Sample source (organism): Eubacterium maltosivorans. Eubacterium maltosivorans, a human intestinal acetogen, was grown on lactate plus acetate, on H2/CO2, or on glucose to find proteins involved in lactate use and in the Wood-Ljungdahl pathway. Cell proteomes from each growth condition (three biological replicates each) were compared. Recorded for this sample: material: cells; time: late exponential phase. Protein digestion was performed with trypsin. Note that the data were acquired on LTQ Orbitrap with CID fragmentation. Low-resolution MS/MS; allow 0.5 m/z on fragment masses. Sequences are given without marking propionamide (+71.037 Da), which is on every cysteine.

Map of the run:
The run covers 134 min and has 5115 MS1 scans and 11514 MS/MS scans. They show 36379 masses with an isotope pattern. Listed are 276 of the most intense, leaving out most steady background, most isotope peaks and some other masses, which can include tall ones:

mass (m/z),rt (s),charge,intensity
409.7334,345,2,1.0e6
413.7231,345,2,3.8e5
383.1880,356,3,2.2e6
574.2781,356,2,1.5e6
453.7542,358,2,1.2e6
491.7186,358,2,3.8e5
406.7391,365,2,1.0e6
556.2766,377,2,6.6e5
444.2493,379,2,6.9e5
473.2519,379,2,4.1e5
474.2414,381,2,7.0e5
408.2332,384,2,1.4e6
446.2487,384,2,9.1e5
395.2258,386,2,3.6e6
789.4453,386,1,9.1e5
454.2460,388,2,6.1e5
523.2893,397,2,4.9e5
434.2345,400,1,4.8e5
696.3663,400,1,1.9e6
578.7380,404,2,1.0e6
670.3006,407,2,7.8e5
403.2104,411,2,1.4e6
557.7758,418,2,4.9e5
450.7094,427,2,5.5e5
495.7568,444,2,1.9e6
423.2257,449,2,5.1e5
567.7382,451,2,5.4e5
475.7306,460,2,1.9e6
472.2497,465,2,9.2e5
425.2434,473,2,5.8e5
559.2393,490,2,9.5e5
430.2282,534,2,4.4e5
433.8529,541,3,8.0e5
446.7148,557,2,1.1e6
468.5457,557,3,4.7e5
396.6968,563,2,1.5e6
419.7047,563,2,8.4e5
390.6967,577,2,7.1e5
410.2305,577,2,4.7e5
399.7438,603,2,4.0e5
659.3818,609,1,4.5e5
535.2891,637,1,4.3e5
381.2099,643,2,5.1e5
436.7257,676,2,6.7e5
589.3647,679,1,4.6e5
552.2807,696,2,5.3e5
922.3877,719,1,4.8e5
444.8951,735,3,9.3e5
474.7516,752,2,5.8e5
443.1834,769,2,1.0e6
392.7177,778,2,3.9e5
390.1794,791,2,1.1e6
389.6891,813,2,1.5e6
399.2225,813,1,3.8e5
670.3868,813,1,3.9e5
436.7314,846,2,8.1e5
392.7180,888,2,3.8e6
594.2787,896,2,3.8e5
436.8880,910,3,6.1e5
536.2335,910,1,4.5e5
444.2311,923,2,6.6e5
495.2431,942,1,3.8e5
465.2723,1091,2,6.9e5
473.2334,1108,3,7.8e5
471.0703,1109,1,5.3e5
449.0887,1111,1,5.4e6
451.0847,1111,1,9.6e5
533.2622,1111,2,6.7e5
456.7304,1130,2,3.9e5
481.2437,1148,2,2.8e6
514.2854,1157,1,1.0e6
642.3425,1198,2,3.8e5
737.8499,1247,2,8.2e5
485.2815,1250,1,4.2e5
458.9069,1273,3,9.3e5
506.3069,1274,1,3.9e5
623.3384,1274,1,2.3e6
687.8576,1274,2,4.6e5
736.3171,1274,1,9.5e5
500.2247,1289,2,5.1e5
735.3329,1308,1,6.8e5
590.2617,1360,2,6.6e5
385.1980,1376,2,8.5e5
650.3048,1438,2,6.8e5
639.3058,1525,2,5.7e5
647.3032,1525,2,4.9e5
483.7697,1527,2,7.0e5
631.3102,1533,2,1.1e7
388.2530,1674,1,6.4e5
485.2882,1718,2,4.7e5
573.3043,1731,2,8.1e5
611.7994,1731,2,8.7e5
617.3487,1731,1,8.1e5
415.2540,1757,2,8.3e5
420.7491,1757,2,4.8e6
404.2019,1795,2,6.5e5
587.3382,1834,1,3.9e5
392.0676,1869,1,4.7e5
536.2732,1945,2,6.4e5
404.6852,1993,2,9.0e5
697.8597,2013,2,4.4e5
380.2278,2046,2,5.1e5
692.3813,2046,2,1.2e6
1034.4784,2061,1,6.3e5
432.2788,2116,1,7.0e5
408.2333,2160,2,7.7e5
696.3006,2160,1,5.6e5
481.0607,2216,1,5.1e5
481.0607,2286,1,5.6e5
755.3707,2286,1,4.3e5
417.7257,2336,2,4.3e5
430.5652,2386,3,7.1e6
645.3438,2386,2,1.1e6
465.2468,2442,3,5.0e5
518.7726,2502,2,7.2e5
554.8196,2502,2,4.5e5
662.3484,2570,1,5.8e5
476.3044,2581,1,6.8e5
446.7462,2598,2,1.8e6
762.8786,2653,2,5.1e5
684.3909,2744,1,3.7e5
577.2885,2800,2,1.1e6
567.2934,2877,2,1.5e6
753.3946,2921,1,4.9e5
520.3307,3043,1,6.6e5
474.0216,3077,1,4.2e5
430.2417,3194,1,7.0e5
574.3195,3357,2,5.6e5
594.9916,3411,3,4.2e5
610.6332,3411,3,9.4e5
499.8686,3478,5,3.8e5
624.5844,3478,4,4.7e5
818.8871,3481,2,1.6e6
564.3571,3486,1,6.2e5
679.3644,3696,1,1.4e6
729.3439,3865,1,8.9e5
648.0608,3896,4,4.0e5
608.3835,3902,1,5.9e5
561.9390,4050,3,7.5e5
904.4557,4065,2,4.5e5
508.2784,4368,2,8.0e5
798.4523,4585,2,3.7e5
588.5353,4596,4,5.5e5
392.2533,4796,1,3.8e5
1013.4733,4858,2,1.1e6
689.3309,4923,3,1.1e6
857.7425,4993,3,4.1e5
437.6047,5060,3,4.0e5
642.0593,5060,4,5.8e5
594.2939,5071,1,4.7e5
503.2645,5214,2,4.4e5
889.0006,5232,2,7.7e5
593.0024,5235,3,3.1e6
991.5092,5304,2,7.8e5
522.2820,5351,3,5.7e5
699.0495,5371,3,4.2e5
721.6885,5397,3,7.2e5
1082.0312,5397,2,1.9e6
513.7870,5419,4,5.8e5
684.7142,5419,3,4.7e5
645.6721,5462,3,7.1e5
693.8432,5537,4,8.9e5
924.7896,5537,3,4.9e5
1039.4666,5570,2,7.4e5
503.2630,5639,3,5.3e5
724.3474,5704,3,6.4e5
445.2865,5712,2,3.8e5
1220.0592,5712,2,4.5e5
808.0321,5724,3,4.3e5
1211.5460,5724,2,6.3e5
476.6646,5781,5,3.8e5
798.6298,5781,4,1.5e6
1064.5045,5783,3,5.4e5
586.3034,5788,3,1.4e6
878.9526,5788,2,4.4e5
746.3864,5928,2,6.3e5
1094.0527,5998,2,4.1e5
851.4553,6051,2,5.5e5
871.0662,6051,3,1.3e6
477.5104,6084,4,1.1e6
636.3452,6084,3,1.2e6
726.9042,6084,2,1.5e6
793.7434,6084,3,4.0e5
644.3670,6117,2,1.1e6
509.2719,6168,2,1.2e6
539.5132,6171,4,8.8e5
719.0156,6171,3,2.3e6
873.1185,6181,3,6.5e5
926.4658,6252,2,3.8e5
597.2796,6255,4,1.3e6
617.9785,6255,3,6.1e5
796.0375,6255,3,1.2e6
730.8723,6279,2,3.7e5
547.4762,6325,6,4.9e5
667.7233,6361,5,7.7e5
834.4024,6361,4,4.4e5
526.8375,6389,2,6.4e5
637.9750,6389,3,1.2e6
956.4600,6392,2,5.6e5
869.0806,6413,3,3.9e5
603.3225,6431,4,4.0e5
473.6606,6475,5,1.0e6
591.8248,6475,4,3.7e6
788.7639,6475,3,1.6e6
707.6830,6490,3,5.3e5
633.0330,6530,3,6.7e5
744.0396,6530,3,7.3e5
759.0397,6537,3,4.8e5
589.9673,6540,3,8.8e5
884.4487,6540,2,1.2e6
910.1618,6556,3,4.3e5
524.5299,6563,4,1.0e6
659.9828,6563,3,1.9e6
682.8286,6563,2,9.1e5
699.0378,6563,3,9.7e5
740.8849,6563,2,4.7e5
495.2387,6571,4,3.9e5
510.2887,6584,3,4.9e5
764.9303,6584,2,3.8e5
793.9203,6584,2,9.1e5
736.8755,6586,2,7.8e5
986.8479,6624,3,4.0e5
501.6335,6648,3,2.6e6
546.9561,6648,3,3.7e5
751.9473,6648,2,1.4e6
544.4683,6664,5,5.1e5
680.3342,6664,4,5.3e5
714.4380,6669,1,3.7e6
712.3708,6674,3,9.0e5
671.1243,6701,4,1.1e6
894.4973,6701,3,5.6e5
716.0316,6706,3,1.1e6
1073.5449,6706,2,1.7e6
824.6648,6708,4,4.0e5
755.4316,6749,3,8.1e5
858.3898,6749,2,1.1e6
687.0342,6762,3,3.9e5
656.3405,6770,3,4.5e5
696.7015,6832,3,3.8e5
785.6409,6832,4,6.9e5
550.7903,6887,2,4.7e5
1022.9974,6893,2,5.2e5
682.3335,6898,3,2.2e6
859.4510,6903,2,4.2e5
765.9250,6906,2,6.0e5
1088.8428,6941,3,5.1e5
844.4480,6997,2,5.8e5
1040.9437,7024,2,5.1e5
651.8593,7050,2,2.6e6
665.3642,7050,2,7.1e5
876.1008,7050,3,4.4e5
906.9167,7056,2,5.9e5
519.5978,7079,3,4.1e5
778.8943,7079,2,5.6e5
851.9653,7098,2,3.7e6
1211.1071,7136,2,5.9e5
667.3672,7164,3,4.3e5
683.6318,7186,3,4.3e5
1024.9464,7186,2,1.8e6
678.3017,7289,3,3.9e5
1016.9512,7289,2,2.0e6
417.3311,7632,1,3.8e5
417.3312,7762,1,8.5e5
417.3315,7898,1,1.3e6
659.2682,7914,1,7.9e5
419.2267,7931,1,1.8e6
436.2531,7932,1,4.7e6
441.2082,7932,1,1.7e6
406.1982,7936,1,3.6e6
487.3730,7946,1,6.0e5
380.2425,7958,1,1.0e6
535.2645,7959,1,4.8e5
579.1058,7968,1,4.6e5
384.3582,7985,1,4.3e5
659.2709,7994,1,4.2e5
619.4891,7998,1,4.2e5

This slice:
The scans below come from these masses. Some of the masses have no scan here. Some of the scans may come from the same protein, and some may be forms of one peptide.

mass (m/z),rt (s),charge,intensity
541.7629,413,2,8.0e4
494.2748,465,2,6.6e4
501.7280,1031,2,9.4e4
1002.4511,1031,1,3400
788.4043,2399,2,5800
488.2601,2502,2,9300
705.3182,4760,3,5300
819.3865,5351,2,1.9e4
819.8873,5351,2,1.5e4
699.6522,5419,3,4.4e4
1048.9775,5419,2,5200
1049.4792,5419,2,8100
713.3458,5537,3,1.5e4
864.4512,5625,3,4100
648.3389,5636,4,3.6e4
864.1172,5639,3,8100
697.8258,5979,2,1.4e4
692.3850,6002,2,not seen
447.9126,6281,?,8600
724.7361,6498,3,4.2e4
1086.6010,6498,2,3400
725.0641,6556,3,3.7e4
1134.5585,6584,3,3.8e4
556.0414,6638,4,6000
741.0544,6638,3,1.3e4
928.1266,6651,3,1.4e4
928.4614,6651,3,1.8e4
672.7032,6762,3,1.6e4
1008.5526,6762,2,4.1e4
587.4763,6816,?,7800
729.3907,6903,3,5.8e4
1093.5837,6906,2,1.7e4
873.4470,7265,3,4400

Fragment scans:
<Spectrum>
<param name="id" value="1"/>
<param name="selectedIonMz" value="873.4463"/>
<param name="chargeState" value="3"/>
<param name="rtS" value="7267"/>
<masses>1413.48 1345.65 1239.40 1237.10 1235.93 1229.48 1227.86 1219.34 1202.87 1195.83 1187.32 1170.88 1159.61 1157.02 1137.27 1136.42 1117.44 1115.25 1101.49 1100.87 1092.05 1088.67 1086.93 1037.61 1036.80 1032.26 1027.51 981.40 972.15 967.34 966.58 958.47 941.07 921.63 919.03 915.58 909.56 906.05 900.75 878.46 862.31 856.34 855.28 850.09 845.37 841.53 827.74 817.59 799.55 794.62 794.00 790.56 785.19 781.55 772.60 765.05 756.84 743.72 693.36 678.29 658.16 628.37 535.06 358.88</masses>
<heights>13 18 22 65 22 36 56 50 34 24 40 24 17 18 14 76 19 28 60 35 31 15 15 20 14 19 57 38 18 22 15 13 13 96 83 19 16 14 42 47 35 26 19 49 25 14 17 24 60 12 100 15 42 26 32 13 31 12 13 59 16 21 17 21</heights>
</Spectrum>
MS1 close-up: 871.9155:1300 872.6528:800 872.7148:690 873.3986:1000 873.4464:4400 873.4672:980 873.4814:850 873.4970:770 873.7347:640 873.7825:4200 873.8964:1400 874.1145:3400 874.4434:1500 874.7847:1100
Rank 1: KQNTANDGDIVVAFLLENEEATVK 99%
From: LexA repressor (lexA, A0A4V1GLN6)
Fragment matches:
mz,ion
790.56,y7
781.55,y14(2+)
981.40,y18(2+)
628.37,b12(2+)
794.00,b15(2+)
972.15,b18(2+)
1036.80,b19(2+)
1101.49,b20(2+)
1136.42,b21(2+)
1187.32,b22(2+)
1237.10,b23(2+)
841.53,b16-H2O(2+)
906.05,b17-H2O(2+)

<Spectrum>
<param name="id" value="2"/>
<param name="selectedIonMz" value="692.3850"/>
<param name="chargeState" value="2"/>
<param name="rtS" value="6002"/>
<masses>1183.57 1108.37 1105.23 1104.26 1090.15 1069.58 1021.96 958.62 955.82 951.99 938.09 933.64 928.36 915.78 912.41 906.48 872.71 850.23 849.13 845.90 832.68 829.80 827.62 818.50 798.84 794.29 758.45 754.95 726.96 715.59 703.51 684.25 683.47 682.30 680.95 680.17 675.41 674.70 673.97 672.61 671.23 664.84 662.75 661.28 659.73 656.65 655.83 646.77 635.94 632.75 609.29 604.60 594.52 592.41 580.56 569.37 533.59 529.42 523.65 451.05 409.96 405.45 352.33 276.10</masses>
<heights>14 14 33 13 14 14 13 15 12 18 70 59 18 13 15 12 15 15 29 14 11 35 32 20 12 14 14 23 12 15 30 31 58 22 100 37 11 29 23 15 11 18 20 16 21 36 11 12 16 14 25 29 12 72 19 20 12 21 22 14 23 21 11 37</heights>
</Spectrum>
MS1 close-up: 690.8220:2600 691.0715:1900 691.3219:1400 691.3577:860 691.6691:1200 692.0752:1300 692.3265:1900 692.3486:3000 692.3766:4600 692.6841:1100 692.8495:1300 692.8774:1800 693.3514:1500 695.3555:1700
Rank 1: [Gln->pyro-Glu]-QILLDDVAKETR 90%
From: Ribonuclease Y (rny, A0A4V1GLX5)
Fragment matches:
mz,ion
276.10,y2
405.45,y3
533.59,y4
604.60,y5
703.51,y6
352.33,y6(2+)
818.50,y7
409.96,y7(2+)
933.64,y8
580.56,y10(2+)
683.47,precursor-H2O(2+)

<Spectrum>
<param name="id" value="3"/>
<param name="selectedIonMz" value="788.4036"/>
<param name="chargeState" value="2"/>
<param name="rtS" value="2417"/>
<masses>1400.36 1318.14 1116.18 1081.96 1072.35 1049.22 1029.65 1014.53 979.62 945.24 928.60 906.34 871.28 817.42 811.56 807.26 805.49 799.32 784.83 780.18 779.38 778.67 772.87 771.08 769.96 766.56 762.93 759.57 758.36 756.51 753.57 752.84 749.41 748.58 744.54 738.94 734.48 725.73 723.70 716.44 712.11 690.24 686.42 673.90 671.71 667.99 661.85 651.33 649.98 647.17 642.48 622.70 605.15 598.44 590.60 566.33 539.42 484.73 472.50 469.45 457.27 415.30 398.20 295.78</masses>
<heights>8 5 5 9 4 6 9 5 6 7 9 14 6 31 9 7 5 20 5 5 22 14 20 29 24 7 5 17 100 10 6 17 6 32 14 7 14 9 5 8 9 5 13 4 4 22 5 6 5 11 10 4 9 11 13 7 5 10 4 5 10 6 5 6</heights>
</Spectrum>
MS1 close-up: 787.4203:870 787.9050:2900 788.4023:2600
Rank 1: ELSESTGIPASTVQR picked at isotope +1 99%
From: IclR family transcriptional regulator (CPZ25_012265, A0A4P9C943)
Fragment matches:
mz,ion
758.36,y7
928.60,y9
1029.65,y10
723.70,y14(2+)
647.17,b6
817.42,b8
1072.35,b11
686.42,b7-H2O
799.32,b8-H2O

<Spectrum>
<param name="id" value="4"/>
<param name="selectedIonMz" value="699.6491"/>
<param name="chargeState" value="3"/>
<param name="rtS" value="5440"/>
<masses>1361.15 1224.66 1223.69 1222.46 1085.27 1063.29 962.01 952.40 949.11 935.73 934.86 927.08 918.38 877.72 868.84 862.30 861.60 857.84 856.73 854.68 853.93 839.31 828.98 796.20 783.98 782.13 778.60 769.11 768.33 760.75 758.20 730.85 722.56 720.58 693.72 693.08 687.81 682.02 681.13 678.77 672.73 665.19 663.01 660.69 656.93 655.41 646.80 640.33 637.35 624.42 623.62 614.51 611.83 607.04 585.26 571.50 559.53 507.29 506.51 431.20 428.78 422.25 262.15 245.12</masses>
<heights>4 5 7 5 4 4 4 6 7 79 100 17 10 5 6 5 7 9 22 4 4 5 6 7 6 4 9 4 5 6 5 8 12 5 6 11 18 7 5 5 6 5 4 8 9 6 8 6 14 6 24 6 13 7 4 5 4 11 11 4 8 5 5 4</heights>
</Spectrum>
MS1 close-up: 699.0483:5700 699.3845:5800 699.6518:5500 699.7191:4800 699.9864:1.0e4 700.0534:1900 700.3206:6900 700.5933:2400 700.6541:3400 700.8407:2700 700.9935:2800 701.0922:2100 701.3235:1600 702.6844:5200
Rank 1: IMVKPDSVNDDDMMMLSR 99%
From: Ribonuclease Y (rny, A0A4V1GLX5)
Fragment matches:
mz,ion
262.15,y2
506.51,y4
637.35,y5
768.33,y6
614.51,y10(2+)
927.08,y16(2+)
730.85,b13(2+)
962.01,b17(2+)

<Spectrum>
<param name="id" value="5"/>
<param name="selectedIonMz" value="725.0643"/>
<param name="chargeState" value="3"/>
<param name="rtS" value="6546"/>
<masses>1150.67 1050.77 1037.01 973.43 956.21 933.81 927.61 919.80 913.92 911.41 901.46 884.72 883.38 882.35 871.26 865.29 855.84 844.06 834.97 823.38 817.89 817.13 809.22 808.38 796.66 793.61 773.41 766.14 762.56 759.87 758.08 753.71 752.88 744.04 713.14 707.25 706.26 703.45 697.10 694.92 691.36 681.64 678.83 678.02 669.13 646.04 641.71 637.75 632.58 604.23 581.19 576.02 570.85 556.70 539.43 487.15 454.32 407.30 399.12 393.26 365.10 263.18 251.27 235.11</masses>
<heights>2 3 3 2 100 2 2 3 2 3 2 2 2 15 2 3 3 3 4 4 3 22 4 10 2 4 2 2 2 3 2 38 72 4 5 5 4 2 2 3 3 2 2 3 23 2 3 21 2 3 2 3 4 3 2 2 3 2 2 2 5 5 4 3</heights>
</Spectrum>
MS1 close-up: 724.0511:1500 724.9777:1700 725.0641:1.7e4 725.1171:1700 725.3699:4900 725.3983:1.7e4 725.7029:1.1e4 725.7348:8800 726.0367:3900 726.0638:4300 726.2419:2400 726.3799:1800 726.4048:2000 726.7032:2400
Rank 1: YVFMQPN[Deamidated]GVLVQPLVPSKR 85%; else another sequence or form 15%
From: XRE family transcriptional regulator (CPZ25_005370, A0A4P9C5X8)
Fragment matches:
mz,ion
487.15,y4
752.88,y14(2+)
817.13,y15(2+)
882.35,y16(2+)
956.21,y17(2+)
263.18,b2
669.13,b5
766.14,b6
637.75,y17(3+) or y12-H2O(2+)
808.38,y15-NH3(2+) or y15-H2O(2+)

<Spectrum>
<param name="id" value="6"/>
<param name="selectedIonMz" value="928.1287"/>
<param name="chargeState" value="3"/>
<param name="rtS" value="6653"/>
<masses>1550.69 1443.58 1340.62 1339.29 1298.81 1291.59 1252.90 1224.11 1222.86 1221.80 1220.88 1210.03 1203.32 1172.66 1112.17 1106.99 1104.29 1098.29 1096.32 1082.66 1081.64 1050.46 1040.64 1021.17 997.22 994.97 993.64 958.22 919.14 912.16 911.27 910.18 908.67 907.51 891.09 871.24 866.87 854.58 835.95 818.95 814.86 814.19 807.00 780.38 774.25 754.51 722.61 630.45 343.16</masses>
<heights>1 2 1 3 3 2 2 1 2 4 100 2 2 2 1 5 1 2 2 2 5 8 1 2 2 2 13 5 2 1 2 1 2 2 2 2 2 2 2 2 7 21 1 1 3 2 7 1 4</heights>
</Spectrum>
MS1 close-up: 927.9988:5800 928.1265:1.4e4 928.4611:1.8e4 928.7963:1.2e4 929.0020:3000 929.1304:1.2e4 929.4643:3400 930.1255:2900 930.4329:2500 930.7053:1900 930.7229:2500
Rank 1: GEGVPMLIAVEQDPSGNTHDIGLAYAK 90%
From: Ketol-acid reductoisomerase (NADP(+)) (ilvC, A0A4P9C686)
Fragment matches:
mz,ion
1443.58,y14
722.61,y14(2+)
993.64,y19(2+)
1050.46,y20(2+)
1106.99,y21(2+)
1220.88,y23(2+)
814.19,y23(3+)
1298.81,y25(2+)
343.16,b4
1096.32,b11
1339.29,b13

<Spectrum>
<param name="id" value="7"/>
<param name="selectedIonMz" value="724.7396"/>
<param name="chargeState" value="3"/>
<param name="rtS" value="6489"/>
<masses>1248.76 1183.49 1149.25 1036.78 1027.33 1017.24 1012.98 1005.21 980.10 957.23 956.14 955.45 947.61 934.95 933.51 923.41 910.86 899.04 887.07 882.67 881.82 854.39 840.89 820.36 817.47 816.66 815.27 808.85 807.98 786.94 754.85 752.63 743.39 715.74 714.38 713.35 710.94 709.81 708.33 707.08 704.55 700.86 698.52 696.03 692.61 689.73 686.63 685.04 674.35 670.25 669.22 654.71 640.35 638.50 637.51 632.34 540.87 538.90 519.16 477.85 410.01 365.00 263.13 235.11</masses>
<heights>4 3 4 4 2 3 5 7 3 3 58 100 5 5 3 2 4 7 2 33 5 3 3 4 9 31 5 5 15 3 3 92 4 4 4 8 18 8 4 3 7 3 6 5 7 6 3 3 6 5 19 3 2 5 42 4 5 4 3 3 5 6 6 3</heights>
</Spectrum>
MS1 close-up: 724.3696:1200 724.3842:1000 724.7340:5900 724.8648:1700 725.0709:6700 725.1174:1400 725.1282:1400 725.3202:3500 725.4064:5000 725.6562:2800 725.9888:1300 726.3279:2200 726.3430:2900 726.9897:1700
Against scan 5, this peptide measures about 0.97 Da lighter. The peaks in common include scan 5's b2, b5, y14(2+) and y15(2+).
Rank 1: YVFMQPNGVLVQPLVPSKR 90%
From: XRE family transcriptional regulator (CPZ25_005370, A0A4P9C5X8)
Fragment matches:
mz,ion
752.63,y14(2+)
816.66,y15(2+)
955.45,y17(2+)
637.51,y17(3+)
1005.21,y18(2+)
263.13,b2
669.22,b5
1248.76,b11
235.11,a2
670.25,b5 13C

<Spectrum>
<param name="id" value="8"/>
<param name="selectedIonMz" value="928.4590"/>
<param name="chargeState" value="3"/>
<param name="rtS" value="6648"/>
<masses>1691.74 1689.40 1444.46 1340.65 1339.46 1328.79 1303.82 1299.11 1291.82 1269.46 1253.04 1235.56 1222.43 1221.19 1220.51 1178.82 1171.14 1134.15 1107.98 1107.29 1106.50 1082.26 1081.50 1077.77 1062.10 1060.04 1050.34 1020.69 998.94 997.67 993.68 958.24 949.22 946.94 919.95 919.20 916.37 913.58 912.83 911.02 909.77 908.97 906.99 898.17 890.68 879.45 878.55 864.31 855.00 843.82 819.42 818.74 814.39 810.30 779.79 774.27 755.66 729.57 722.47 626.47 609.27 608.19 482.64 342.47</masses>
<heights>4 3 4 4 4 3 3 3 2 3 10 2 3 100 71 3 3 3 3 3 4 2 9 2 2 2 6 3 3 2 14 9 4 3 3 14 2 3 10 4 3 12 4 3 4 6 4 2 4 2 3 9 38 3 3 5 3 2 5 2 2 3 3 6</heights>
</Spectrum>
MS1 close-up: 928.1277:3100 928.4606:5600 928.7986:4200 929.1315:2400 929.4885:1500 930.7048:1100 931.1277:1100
Relative to scan 6, this peptide measures about 0.99 Da heavier. The peaks in common include that scan's y14(2+), y19(2+), y23(2+), y23(3+) and y25(2+).
Rank 1: GEGVPMLIAVEQ[Deamidated]DPSGNTHDIGLAYAK 60%; else GEGVPMLIAVEQDPSGNTHDIGLAYAK picked at isotope +1 5%; else GEGVPMLIAVEQDPSGN[Deamidated]THDIGLAYAK 5%; else another sequence or form 30%
From: Ketol-acid reductoisomerase (NADP(+)) (ilvC, A0A4P9C686), if the peptide is right
Fragment matches for the first candidate:
mz,ion
722.47,y14(2+)
779.79,y15(2+)
908.97,y17(2+)
993.68,y19(2+)
1221.19,y23(2+)
814.39,y23(3+)
1299.11,y25(2+)
1340.65,b13
1081.50,b21(2+)
958.24,y18(2+) or b19-H2O(2+)

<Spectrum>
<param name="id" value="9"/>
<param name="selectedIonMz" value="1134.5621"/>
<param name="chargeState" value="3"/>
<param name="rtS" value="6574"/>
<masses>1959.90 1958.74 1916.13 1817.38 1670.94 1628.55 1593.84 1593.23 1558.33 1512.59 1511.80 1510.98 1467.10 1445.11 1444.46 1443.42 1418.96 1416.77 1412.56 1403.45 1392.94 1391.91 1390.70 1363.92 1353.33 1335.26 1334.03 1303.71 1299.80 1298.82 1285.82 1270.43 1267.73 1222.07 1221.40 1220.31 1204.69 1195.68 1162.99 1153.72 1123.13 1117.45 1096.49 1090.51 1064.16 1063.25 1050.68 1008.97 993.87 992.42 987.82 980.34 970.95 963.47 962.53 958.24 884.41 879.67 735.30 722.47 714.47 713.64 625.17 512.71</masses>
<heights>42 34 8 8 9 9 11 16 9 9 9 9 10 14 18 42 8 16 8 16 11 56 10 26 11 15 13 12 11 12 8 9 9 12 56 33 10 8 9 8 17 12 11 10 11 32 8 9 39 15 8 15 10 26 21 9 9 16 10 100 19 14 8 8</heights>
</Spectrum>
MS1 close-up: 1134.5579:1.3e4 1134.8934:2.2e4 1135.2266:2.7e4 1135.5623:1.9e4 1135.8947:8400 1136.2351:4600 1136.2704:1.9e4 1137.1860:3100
Compared with scan 6, this peptide measures about 619.30 Da heavier. Shared peaks include that scan's y14, y14(2+), y19(2+) and y25(2+). Moved by the same mass: scan 6's b4 to 962.53 (b9 here), b13 to 1958.74 (b18 here).
Rank 1: SQFEKGEGVPMLIAVEQDPSGNTHDIGLAYAK 99%
From: Ketol-acid reductoisomerase (NADP(+)) (ilvC, A0A4P9C686)
Fragment matches:
mz,ion
735.30,y7
1443.42,y14
722.47,y14(2+)
958.24,y18(2+)
993.87,y19(2+)
1220.31,y23(2+)
1270.43,y24(2+)
1298.82,y25(2+)
1391.91,y27(2+)
1593.84,y30(2+)
962.53,b9
1303.71,b12
1416.77,b13
1958.74,b18
980.34,b18(2+)
1334.03,b25(2+)
1390.70,b26(2+)
1418.96,b27(2+)
1628.55,b31(2+)
1267.73,b24-H2O(2+)
970.95,y28(3+) or b18-H2O(2+)
1063.25,y30(3+) or b20-H2O(2+)
1444.46,y14 13C
1959.90,b18 13C

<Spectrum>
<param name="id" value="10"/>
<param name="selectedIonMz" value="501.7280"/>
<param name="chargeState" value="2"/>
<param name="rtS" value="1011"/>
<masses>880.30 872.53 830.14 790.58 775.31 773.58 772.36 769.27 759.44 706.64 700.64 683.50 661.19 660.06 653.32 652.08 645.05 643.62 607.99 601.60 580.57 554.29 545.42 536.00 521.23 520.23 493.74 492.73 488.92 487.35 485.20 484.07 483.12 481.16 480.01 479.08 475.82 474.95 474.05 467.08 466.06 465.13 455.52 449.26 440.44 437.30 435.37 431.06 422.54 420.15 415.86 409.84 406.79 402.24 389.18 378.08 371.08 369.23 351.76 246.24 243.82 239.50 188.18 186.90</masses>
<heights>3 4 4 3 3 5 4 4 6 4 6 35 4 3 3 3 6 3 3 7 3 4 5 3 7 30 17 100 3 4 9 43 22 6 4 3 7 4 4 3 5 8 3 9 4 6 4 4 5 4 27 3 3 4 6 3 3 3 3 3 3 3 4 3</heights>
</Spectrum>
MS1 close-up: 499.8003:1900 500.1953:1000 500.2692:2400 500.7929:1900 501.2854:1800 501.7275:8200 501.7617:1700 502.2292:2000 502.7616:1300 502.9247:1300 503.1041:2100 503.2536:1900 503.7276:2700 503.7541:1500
Rank 1: GDFYANTSK 99%
From: XRE family transcriptional regulator (CPZ25_005370, A0A4P9C5X8)
Fragment matches:
mz,ion
449.26,y4
520.23,y5
683.50,y6
415.86,y7(2+)
483.12,b4
554.29,b5
769.27,b7
465.13,b4-H2O
492.73,precursor-H2O(2+)
521.23,y5 13C

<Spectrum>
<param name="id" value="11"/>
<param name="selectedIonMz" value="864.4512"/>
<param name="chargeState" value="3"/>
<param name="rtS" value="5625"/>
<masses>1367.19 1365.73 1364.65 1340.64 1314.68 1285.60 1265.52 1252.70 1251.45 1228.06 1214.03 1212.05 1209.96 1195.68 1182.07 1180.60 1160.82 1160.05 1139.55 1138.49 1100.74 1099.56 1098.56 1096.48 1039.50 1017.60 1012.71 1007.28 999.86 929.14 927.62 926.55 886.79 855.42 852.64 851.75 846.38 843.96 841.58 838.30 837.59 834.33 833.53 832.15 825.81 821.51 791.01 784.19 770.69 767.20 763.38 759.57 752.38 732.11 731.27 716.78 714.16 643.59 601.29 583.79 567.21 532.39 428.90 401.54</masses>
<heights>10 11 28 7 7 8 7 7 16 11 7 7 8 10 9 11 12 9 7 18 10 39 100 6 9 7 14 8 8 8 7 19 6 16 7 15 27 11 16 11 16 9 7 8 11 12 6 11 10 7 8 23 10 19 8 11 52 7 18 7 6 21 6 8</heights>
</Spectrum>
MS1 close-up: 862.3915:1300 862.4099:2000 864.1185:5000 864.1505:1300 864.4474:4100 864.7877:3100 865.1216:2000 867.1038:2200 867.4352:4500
Rank 1: TFYRDQDIVILKPQN[Deamidated]PNFEPR 35%; else TFYRDQDIVILKPQNPNFEPR picked at isotope +1 25%; else TFYRDQDIVILKPQ[Deamidated]NPNFEPR 25%
From: LexA repressor (lexA, A0A4V1GLN6)
Fragment matches for the first candidate:
mz,ion
759.57,y6
1340.64,y11
833.53,y14(2+)
1012.71,y17(2+)
926.55,b7
1039.50,b8
1138.49,b9
1251.45,b10
1364.65,b11
1160.82,b19(2+)
927.62,b7 13C
1139.55,b9 13C
1365.73,b11 13C

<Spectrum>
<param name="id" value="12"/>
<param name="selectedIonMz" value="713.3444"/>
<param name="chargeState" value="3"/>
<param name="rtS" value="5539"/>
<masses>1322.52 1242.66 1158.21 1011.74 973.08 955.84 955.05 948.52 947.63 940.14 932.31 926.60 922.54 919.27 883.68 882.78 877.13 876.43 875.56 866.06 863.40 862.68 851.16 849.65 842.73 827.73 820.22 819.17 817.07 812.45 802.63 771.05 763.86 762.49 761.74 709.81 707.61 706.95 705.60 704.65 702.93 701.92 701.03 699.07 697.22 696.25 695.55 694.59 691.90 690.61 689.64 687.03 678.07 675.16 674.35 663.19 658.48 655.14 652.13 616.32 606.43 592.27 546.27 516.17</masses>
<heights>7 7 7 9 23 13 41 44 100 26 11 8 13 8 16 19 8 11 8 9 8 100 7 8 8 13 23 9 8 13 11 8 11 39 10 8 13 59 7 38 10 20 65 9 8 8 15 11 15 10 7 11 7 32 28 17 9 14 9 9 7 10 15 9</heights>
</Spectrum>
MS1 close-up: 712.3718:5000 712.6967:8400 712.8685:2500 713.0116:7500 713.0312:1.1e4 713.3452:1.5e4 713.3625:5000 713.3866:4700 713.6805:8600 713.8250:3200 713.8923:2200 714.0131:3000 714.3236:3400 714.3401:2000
Rank 1: unknown

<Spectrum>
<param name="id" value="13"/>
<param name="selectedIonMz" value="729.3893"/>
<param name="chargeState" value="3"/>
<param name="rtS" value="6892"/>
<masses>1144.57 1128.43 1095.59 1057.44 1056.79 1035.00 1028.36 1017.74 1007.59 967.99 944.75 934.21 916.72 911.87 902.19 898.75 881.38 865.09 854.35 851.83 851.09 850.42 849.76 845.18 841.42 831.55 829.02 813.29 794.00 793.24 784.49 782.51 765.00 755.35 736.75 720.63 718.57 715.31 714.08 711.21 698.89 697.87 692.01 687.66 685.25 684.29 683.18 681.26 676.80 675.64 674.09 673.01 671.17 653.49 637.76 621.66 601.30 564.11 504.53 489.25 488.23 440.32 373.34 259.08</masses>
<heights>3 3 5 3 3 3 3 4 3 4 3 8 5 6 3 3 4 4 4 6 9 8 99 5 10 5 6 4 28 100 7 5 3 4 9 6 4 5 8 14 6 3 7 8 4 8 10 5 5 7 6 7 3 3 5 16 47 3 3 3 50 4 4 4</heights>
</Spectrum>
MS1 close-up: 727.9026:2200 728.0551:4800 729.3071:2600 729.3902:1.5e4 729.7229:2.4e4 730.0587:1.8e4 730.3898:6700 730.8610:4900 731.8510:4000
Rank 1: TVAEAVKESDVIMVLLPDEK 90%
From: Ketol-acid reductoisomerase (NADP(+)) (ilvC, A0A4P9C686)
Fragment matches:
mz,ion
488.23,y4
601.30,y5
1057.44,y9
621.66,b12(2+)
736.75,b14(2+)
793.24,b15(2+)
849.76,b16(2+)
841.42,b16-NH3(2+) or b16-H2O(2+)
489.25,y4 13C

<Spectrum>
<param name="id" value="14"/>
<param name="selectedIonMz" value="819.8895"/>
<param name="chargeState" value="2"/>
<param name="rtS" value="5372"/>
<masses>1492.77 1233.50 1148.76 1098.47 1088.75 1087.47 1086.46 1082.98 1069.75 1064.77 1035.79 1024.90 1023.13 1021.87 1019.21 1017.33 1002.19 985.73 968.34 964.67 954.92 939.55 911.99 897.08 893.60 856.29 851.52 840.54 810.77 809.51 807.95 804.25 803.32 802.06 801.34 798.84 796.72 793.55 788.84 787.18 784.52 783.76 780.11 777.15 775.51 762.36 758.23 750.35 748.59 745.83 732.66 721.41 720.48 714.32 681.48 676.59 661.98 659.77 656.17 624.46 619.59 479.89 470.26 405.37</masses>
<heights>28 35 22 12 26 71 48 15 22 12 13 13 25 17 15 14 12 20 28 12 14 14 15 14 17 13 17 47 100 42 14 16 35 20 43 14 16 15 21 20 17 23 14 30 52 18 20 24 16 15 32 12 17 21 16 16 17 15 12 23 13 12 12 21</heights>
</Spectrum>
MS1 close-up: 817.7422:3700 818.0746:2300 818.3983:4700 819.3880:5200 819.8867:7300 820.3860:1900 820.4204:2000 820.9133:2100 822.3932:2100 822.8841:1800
Rank 1: SSETFFVTDFSKDK picked at isotope +1 99%
From: Flavodoxin (CPZ25_006100, A0A4P9C694)
Fragment matches:
mz,ion
624.46,y5
840.54,y7
939.55,y8
1086.46,y9
1233.50,y10
732.66,y12(2+)
405.37,b4
681.48,b6-H2O
810.77,precursor-H2O(2+)

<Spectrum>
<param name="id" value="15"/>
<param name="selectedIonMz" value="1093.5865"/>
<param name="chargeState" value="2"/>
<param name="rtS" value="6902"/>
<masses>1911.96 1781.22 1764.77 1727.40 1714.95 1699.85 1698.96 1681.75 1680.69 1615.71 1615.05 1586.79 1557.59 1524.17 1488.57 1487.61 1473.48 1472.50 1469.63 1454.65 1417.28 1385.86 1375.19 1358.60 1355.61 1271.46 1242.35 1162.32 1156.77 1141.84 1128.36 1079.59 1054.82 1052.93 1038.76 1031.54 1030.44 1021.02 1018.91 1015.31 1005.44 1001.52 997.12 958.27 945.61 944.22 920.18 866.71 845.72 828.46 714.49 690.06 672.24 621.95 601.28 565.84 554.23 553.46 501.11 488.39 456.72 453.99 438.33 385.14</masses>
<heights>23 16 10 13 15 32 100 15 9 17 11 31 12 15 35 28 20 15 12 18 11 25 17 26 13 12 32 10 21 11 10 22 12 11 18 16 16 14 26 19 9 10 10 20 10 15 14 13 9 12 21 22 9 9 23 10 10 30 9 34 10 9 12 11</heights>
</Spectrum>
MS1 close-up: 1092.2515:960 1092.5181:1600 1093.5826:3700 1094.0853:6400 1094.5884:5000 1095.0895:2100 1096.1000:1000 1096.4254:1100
The same neutral mass as scan 13, in a different charge state and at about the same time. Shared peaks include scan 13's b12(2+), y4 and y5.
Rank 1: TVAEAVKESDVIMVLLPDEK 99%
From: Ketol-acid reductoisomerase (NADP(+)) (ilvC, A0A4P9C686)
Fragment matches:
mz,ion
488.39,y4
601.28,y5
714.49,y6
1156.77,y10
1271.46,y11
1358.60,y12
1487.61,y13
1615.71,y14
1714.95,y15
958.27,y17(2+)
828.46,b8
1030.44,b10
1242.35,b12
621.95,b12(2+)
1698.96,b16
1469.63,y13-H2O
1355.61,b13-H2O
1454.65,b14-H2O
1681.75,b16-NH3
1699.85,b16 13C

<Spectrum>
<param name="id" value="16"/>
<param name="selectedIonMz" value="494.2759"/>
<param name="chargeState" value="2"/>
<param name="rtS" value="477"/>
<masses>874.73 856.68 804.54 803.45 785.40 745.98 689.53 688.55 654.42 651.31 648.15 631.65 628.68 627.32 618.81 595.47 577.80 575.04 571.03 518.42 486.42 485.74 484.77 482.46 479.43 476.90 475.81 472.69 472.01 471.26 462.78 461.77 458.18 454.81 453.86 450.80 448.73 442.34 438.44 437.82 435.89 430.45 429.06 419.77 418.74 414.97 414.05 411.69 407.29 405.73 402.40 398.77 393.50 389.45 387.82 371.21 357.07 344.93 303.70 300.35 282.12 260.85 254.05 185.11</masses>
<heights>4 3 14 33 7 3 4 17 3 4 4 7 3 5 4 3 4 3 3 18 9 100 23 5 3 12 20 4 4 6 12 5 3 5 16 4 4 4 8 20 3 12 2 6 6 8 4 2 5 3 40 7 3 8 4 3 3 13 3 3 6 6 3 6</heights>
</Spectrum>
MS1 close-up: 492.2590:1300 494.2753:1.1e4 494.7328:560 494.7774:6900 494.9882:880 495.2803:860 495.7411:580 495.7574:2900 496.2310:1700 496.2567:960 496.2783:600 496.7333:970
Rank 1: IADGIEKGGK 99%
From: Flavodoxin (CPZ25_006100, A0A4P9C694)
Fragment matches:
mz,ion
389.45,y4
518.42,y5
688.55,y7
344.93,y7(2+)
803.45,y8
402.40,y8(2+)
437.82,y9(2+)
185.11,b2
300.35,b3
485.74,precursor-H2O(2+)
689.53,y7 13C
804.54,y8 13C

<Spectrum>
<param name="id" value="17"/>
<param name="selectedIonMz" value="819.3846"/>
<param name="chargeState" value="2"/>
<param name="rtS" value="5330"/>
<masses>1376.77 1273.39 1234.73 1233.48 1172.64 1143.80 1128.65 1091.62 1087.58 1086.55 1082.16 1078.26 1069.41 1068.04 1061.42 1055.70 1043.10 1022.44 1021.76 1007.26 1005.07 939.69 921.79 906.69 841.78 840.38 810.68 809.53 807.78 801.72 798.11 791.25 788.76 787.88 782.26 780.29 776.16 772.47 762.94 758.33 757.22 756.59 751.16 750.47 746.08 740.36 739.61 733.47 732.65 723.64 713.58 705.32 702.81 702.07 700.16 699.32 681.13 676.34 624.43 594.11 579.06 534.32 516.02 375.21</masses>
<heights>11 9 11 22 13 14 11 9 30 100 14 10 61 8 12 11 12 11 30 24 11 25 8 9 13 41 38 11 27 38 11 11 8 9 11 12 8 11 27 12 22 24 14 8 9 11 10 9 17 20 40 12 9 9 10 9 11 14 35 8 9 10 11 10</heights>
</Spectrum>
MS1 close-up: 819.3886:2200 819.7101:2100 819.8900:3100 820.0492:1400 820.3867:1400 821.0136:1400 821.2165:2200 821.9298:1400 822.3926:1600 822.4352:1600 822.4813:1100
Rank 1: SSETFFVTDFSKDK 99%
From: Flavodoxin (CPZ25_006100, A0A4P9C694)
Fragment matches:
mz,ion
624.43,y5
739.61,y6
840.38,y7
1086.55,y9
1233.48,y10
732.65,y12(2+)
776.16,y13(2+)
699.32,b6
1376.77,b12
534.32,b5-H2O
780.29,b7-H2O
810.68,precursor-H2O(2+)
1087.58,y9 13C

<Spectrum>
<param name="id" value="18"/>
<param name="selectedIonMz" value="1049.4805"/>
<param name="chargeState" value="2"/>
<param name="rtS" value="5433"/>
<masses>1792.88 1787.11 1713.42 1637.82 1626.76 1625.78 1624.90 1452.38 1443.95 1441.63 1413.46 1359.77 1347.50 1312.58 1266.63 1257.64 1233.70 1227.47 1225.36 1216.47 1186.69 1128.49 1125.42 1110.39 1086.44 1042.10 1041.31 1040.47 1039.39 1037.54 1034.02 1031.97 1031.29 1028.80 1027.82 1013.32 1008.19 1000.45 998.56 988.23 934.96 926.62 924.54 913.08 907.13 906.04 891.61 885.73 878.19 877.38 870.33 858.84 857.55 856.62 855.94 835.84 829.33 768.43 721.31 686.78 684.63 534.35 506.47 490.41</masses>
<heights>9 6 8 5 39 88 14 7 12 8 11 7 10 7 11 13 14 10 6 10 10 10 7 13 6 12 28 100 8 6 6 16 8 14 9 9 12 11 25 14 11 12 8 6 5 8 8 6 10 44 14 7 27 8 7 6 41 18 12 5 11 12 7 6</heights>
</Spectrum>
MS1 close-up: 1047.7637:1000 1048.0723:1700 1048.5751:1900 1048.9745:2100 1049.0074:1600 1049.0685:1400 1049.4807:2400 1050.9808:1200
Rank 1: IMVKPDSVNDDDMMMLSR picked at isotope +1 90%
From: Ribonuclease Y (rny, A0A4V1GLX5)
Fragment matches:
mz,ion
506.47,y4
768.43,y6
998.56,y8
1227.47,y10
1413.46,y12
1625.78,y14
877.38,y15(2+)
684.63,b6
870.33,b8
1312.58,b12-NH3
1186.69,a11
1626.76,y14 13C

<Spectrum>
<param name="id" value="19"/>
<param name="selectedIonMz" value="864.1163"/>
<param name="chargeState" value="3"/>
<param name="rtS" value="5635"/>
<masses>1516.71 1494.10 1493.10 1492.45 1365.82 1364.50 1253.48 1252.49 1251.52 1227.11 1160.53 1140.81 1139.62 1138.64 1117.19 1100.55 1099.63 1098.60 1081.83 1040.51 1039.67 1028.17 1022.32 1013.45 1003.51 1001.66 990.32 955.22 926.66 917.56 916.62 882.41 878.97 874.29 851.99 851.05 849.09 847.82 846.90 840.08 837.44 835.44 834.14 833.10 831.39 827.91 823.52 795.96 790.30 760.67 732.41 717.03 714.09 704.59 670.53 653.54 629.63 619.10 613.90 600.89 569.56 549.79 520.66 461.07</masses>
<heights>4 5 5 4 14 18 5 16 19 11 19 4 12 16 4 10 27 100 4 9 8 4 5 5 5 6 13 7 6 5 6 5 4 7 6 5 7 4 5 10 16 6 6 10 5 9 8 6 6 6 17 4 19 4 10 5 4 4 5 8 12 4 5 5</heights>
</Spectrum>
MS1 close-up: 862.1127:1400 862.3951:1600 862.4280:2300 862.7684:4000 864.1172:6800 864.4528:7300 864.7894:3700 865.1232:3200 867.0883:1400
Rank 1: TFYRDQDIVILKPQNPNFEPR 99%
From: LexA repressor (lexA, A0A4V1GLN6)
Fragment matches:
mz,ion
1001.66,y8
1098.60,y9
613.90,y10(2+)
670.53,y11(2+)
833.10,y14(2+)
926.66,b7
1039.67,b8
1138.64,b9
1251.52,b10
916.62,b15(2+)
1160.53,b19(2+)
1099.63,y9 13C
1139.62,b9 13C
1252.49,b10 13C

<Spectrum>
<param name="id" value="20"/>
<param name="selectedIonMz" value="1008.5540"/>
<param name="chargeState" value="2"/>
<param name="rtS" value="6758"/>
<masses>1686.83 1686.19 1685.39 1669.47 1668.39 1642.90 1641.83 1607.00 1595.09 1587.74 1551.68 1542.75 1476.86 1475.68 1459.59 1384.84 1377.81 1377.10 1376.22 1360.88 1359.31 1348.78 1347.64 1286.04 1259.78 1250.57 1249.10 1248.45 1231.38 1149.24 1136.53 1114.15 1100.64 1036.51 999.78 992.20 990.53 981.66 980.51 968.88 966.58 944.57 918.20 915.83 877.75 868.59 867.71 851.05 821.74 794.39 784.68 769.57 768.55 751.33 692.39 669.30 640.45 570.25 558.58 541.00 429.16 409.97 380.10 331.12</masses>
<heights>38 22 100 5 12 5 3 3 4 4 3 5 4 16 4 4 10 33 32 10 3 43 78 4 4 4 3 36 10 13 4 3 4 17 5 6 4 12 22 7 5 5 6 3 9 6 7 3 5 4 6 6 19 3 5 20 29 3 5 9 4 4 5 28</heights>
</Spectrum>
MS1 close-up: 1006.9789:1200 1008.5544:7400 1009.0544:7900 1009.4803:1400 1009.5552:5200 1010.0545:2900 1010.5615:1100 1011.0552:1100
Against scan 7, the neutral mass is about 156.10 Da lighter. The peaks in common include that scan's b5 and b11. Shifted by that mass, divided by the ion's charge: that scan's y17(2+) to 877.75 (y16(2+) here).
Rank 1: YVFMQPNGVLVQPLVPSK 99%
From: XRE family transcriptional regulator (CPZ25_005370, A0A4P9C5X8)
Fragment matches:
mz,ion
331.12,y3
640.45,y6
768.55,y7
980.51,y9
1136.53,y11
1250.57,y12
1347.64,y13
1475.68,y14
1607.00,y15
877.75,y16(2+)
409.97,b3
541.00,b4
669.30,b5
1036.51,b9
1149.24,b10
1248.45,b11
751.33,y7-NH3
1231.38,b11-NH3
769.57,y7 13C
981.66,y9 13C
1348.78,y13 13C
1476.86,y14 13C

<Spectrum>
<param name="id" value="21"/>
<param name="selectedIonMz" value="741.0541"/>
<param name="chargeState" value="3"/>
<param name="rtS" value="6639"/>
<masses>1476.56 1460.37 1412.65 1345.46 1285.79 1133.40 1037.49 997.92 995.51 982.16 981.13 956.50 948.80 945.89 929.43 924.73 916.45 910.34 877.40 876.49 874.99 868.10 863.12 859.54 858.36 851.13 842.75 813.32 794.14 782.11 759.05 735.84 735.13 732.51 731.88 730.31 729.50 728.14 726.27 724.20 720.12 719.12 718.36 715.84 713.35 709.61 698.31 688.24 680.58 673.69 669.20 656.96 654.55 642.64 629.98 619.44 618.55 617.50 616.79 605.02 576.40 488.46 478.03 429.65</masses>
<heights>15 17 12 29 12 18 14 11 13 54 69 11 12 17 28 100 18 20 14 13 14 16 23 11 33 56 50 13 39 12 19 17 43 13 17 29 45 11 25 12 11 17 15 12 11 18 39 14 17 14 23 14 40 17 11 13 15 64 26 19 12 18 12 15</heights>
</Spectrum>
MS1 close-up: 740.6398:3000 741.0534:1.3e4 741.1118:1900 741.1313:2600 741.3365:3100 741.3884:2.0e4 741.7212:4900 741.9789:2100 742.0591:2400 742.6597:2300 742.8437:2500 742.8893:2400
Rank 1: EMLFNAKEESLALKEAIER 99%
From: Ribonuclease Y (rny, A0A4V1GLX5)
Fragment matches:
mz,ion
617.50,y5
858.36,y7
429.65,y7(2+)
929.43,y8
629.98,y11(2+)
794.14,y14(2+)
851.13,y15(2+)
924.73,y16(2+)
616.79,y16(3+)
981.13,y17(2+)
654.55,y17(3+)
698.31,y18(3+)
1476.56,b13
688.24,b6-H2O
735.13,precursor-H2O(3+)
618.55,y5 13C
859.54,y7 13C

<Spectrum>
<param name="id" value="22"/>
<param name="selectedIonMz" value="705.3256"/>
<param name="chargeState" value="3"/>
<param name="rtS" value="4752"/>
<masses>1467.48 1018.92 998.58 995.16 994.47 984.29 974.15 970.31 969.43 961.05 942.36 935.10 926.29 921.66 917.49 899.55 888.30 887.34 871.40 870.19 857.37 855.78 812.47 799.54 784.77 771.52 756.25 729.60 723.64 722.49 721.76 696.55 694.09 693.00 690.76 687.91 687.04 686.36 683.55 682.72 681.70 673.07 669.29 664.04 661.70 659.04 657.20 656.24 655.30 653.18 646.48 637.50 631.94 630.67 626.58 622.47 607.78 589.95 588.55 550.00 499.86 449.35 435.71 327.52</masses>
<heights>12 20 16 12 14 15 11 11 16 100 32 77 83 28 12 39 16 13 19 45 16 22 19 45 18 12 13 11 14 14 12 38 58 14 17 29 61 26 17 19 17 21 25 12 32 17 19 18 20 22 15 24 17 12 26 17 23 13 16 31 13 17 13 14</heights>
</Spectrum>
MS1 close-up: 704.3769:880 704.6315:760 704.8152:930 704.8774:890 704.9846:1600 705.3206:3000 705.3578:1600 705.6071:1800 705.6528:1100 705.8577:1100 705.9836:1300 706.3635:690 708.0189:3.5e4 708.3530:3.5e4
Rank 1: IMVKPDSVNDDDMM[Oxidation]MLSR picked at isotope +1 45%; else IMVKPDSVNDDDMMM[Oxidation]LSR picked at isotope +1 35%; else IMVKPDSVNDDDM[Oxidation]MMLSR picked at isotope +1 15%
From: Ribonuclease Y (rny, A0A4V1GLX5)
Fragment matches for the first candidate:
mz,ion
653.18,y5
899.55,y7
622.47,y10(2+)
935.10,y16(2+)
435.71,b8(2+)
984.29,b9
550.00,b10(2+)
607.78,b11(2+)
926.29,b16(2+)
721.76,b13-H2O(2+)
917.49,b16-H2O(2+)
961.05,b17-H2O(2+)
870.19,b15(2+) or b8

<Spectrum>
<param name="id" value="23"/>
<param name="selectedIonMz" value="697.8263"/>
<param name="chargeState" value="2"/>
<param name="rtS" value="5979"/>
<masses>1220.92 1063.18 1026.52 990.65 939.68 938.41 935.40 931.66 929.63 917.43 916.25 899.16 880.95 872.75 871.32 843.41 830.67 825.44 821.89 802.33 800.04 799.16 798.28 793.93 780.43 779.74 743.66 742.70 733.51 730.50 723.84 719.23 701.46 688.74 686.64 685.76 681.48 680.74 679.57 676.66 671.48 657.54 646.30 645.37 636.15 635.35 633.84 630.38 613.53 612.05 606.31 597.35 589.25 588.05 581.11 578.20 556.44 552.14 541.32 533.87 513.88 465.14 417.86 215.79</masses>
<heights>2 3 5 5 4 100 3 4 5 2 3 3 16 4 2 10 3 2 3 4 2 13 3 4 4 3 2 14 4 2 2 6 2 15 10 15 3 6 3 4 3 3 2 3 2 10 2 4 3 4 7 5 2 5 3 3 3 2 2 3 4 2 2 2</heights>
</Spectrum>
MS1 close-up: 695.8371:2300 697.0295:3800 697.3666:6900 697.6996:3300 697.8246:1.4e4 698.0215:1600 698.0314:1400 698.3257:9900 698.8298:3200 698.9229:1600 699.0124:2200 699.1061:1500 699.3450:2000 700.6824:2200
Against scan 17, the neutral mass is about 243.12 Da lighter. Moved by the same mass: that scan's y7 to 597.35 (y5 here), y9 to 843.41 (y7 here), y10 to 990.65 (y8 here).
Rank 1: SSETFFVTDFSK 90%
From: Flavodoxin (CPZ25_006100, A0A4P9C694)
Fragment matches:
mz,ion
597.35,y5
843.41,y7
990.65,y8
552.14,b5
798.28,b7
825.44,y7-H2O
681.48,b6-H2O
780.43,b7-H2O
688.74,precursor-H2O(2+)

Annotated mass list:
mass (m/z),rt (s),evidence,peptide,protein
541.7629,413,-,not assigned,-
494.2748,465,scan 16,IADGIEKGGK,Flavodoxin (A0A4P9C694)
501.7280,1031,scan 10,GDFYANTSK,XRE family transcriptional regulator (A0A4P9C5X8)
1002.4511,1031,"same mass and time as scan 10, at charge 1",GDFYANTSK,XRE family transcriptional regulator (A0A4P9C5X8)
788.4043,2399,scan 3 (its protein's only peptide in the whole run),ELSESTGIPASTVQR picked at isotope +1,IclR family transcriptional regulator (A0A4P9C943) (rests on one peptide)
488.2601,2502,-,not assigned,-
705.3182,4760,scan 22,IMVKPDSVNDDDMM[Oxidation]MLSR picked at isotope +1 (site uncertain),rny
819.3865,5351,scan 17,SSETFFVTDFSKDK,Flavodoxin (A0A4P9C694)
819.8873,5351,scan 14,SSETFFVTDFSKDK picked at isotope +1,Flavodoxin (A0A4P9C694)
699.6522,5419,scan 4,IMVKPDSVNDDDMMMLSR,rny
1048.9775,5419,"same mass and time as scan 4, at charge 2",IMVKPDSVNDDDMMMLSR,rny
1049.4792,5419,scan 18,IMVKPDSVNDDDMMMLSR picked at isotope +1,rny
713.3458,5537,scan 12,not assigned,-
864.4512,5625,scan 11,TFYRDQDIVILKPQN[Deamidated]PNFEPR (uncertain),lexA
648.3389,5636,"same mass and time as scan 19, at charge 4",TFYRDQDIVILKPQNPNFEPR,lexA
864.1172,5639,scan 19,TFYRDQDIVILKPQNPNFEPR,lexA
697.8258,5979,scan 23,SSETFFVTDFSK,Flavodoxin (A0A4P9C694)
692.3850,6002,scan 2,[Gln->pyro-Glu]-QILLDDVAKETR,rny
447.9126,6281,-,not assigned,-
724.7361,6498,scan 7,YVFMQPNGVLVQPLVPSKR,XRE family transcriptional regulator (A0A4P9C5X8)
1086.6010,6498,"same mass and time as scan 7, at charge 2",YVFMQPNGVLVQPLVPSKR,XRE family transcriptional regulator (A0A4P9C5X8)
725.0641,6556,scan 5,YVFMQPN[Deamidated]GVLVQPLVPSKR,XRE family transcriptional regulator (A0A4P9C5X8)
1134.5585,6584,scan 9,SQFEKGEGVPMLIAVEQDPSGNTHDIGLAYAK,ilvC
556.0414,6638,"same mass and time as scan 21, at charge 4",EMLFNAKEESLALKEAIER,rny
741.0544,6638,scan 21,EMLFNAKEESLALKEAIER,rny
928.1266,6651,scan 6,GEGVPMLIAVEQDPSGNTHDIGLAYAK,ilvC
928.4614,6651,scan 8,GEGVPMLIAVEQ[Deamidated]DPSGNTHDIGLAYAK (uncertain),"ilvC, if the peptide is right"
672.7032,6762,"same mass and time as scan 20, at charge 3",YVFMQPNGVLVQPLVPSK,XRE family transcriptional regulator (A0A4P9C5X8)
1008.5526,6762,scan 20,YVFMQPNGVLVQPLVPSK,XRE family transcriptional regulator (A0A4P9C5X8)
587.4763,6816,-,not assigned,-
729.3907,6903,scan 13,TVAEAVKESDVIMVLLPDEK,ilvC
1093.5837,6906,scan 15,TVAEAVKESDVIMVLLPDEK,ilvC
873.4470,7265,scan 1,KQNTANDGDIVVAFLLENEEATVK,lexA

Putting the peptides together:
- Scans 1, 11 and 19: 2 peptides of LexA repressor (lexA, A0A4V1GLN6). These scans cover residues 149-193 of its 213 residues.
- Scans 2, 4, 18, 21 and 22: 3 peptides of Ribonuclease Y (rny, A0A4V1GLX5). These scans cover residues 58-76, 151-162 and 466-483 of its 514 residues.
- Scans 5, 7, 10 and 20: 3 peptides of XRE family transcriptional regulator (CPZ25_005370, A0A4P9C5X8). These scans cover residues 154-181 of its 197 residues.
- Scans 6, 9, 13 and 15: 3 peptides of Ketol-acid reductoisomerase (NADP(+)) (ilvC, A0A4P9C686). These scans cover residues 66-85 and 139-170 of its 329 residues. Scan 8 may belong here too.
- Scans 14, 16, 17 and 23: 3 peptides of Flavodoxin (CPZ25_006100, A0A4P9C694). These scans cover residues 22-45 of its 142 residues.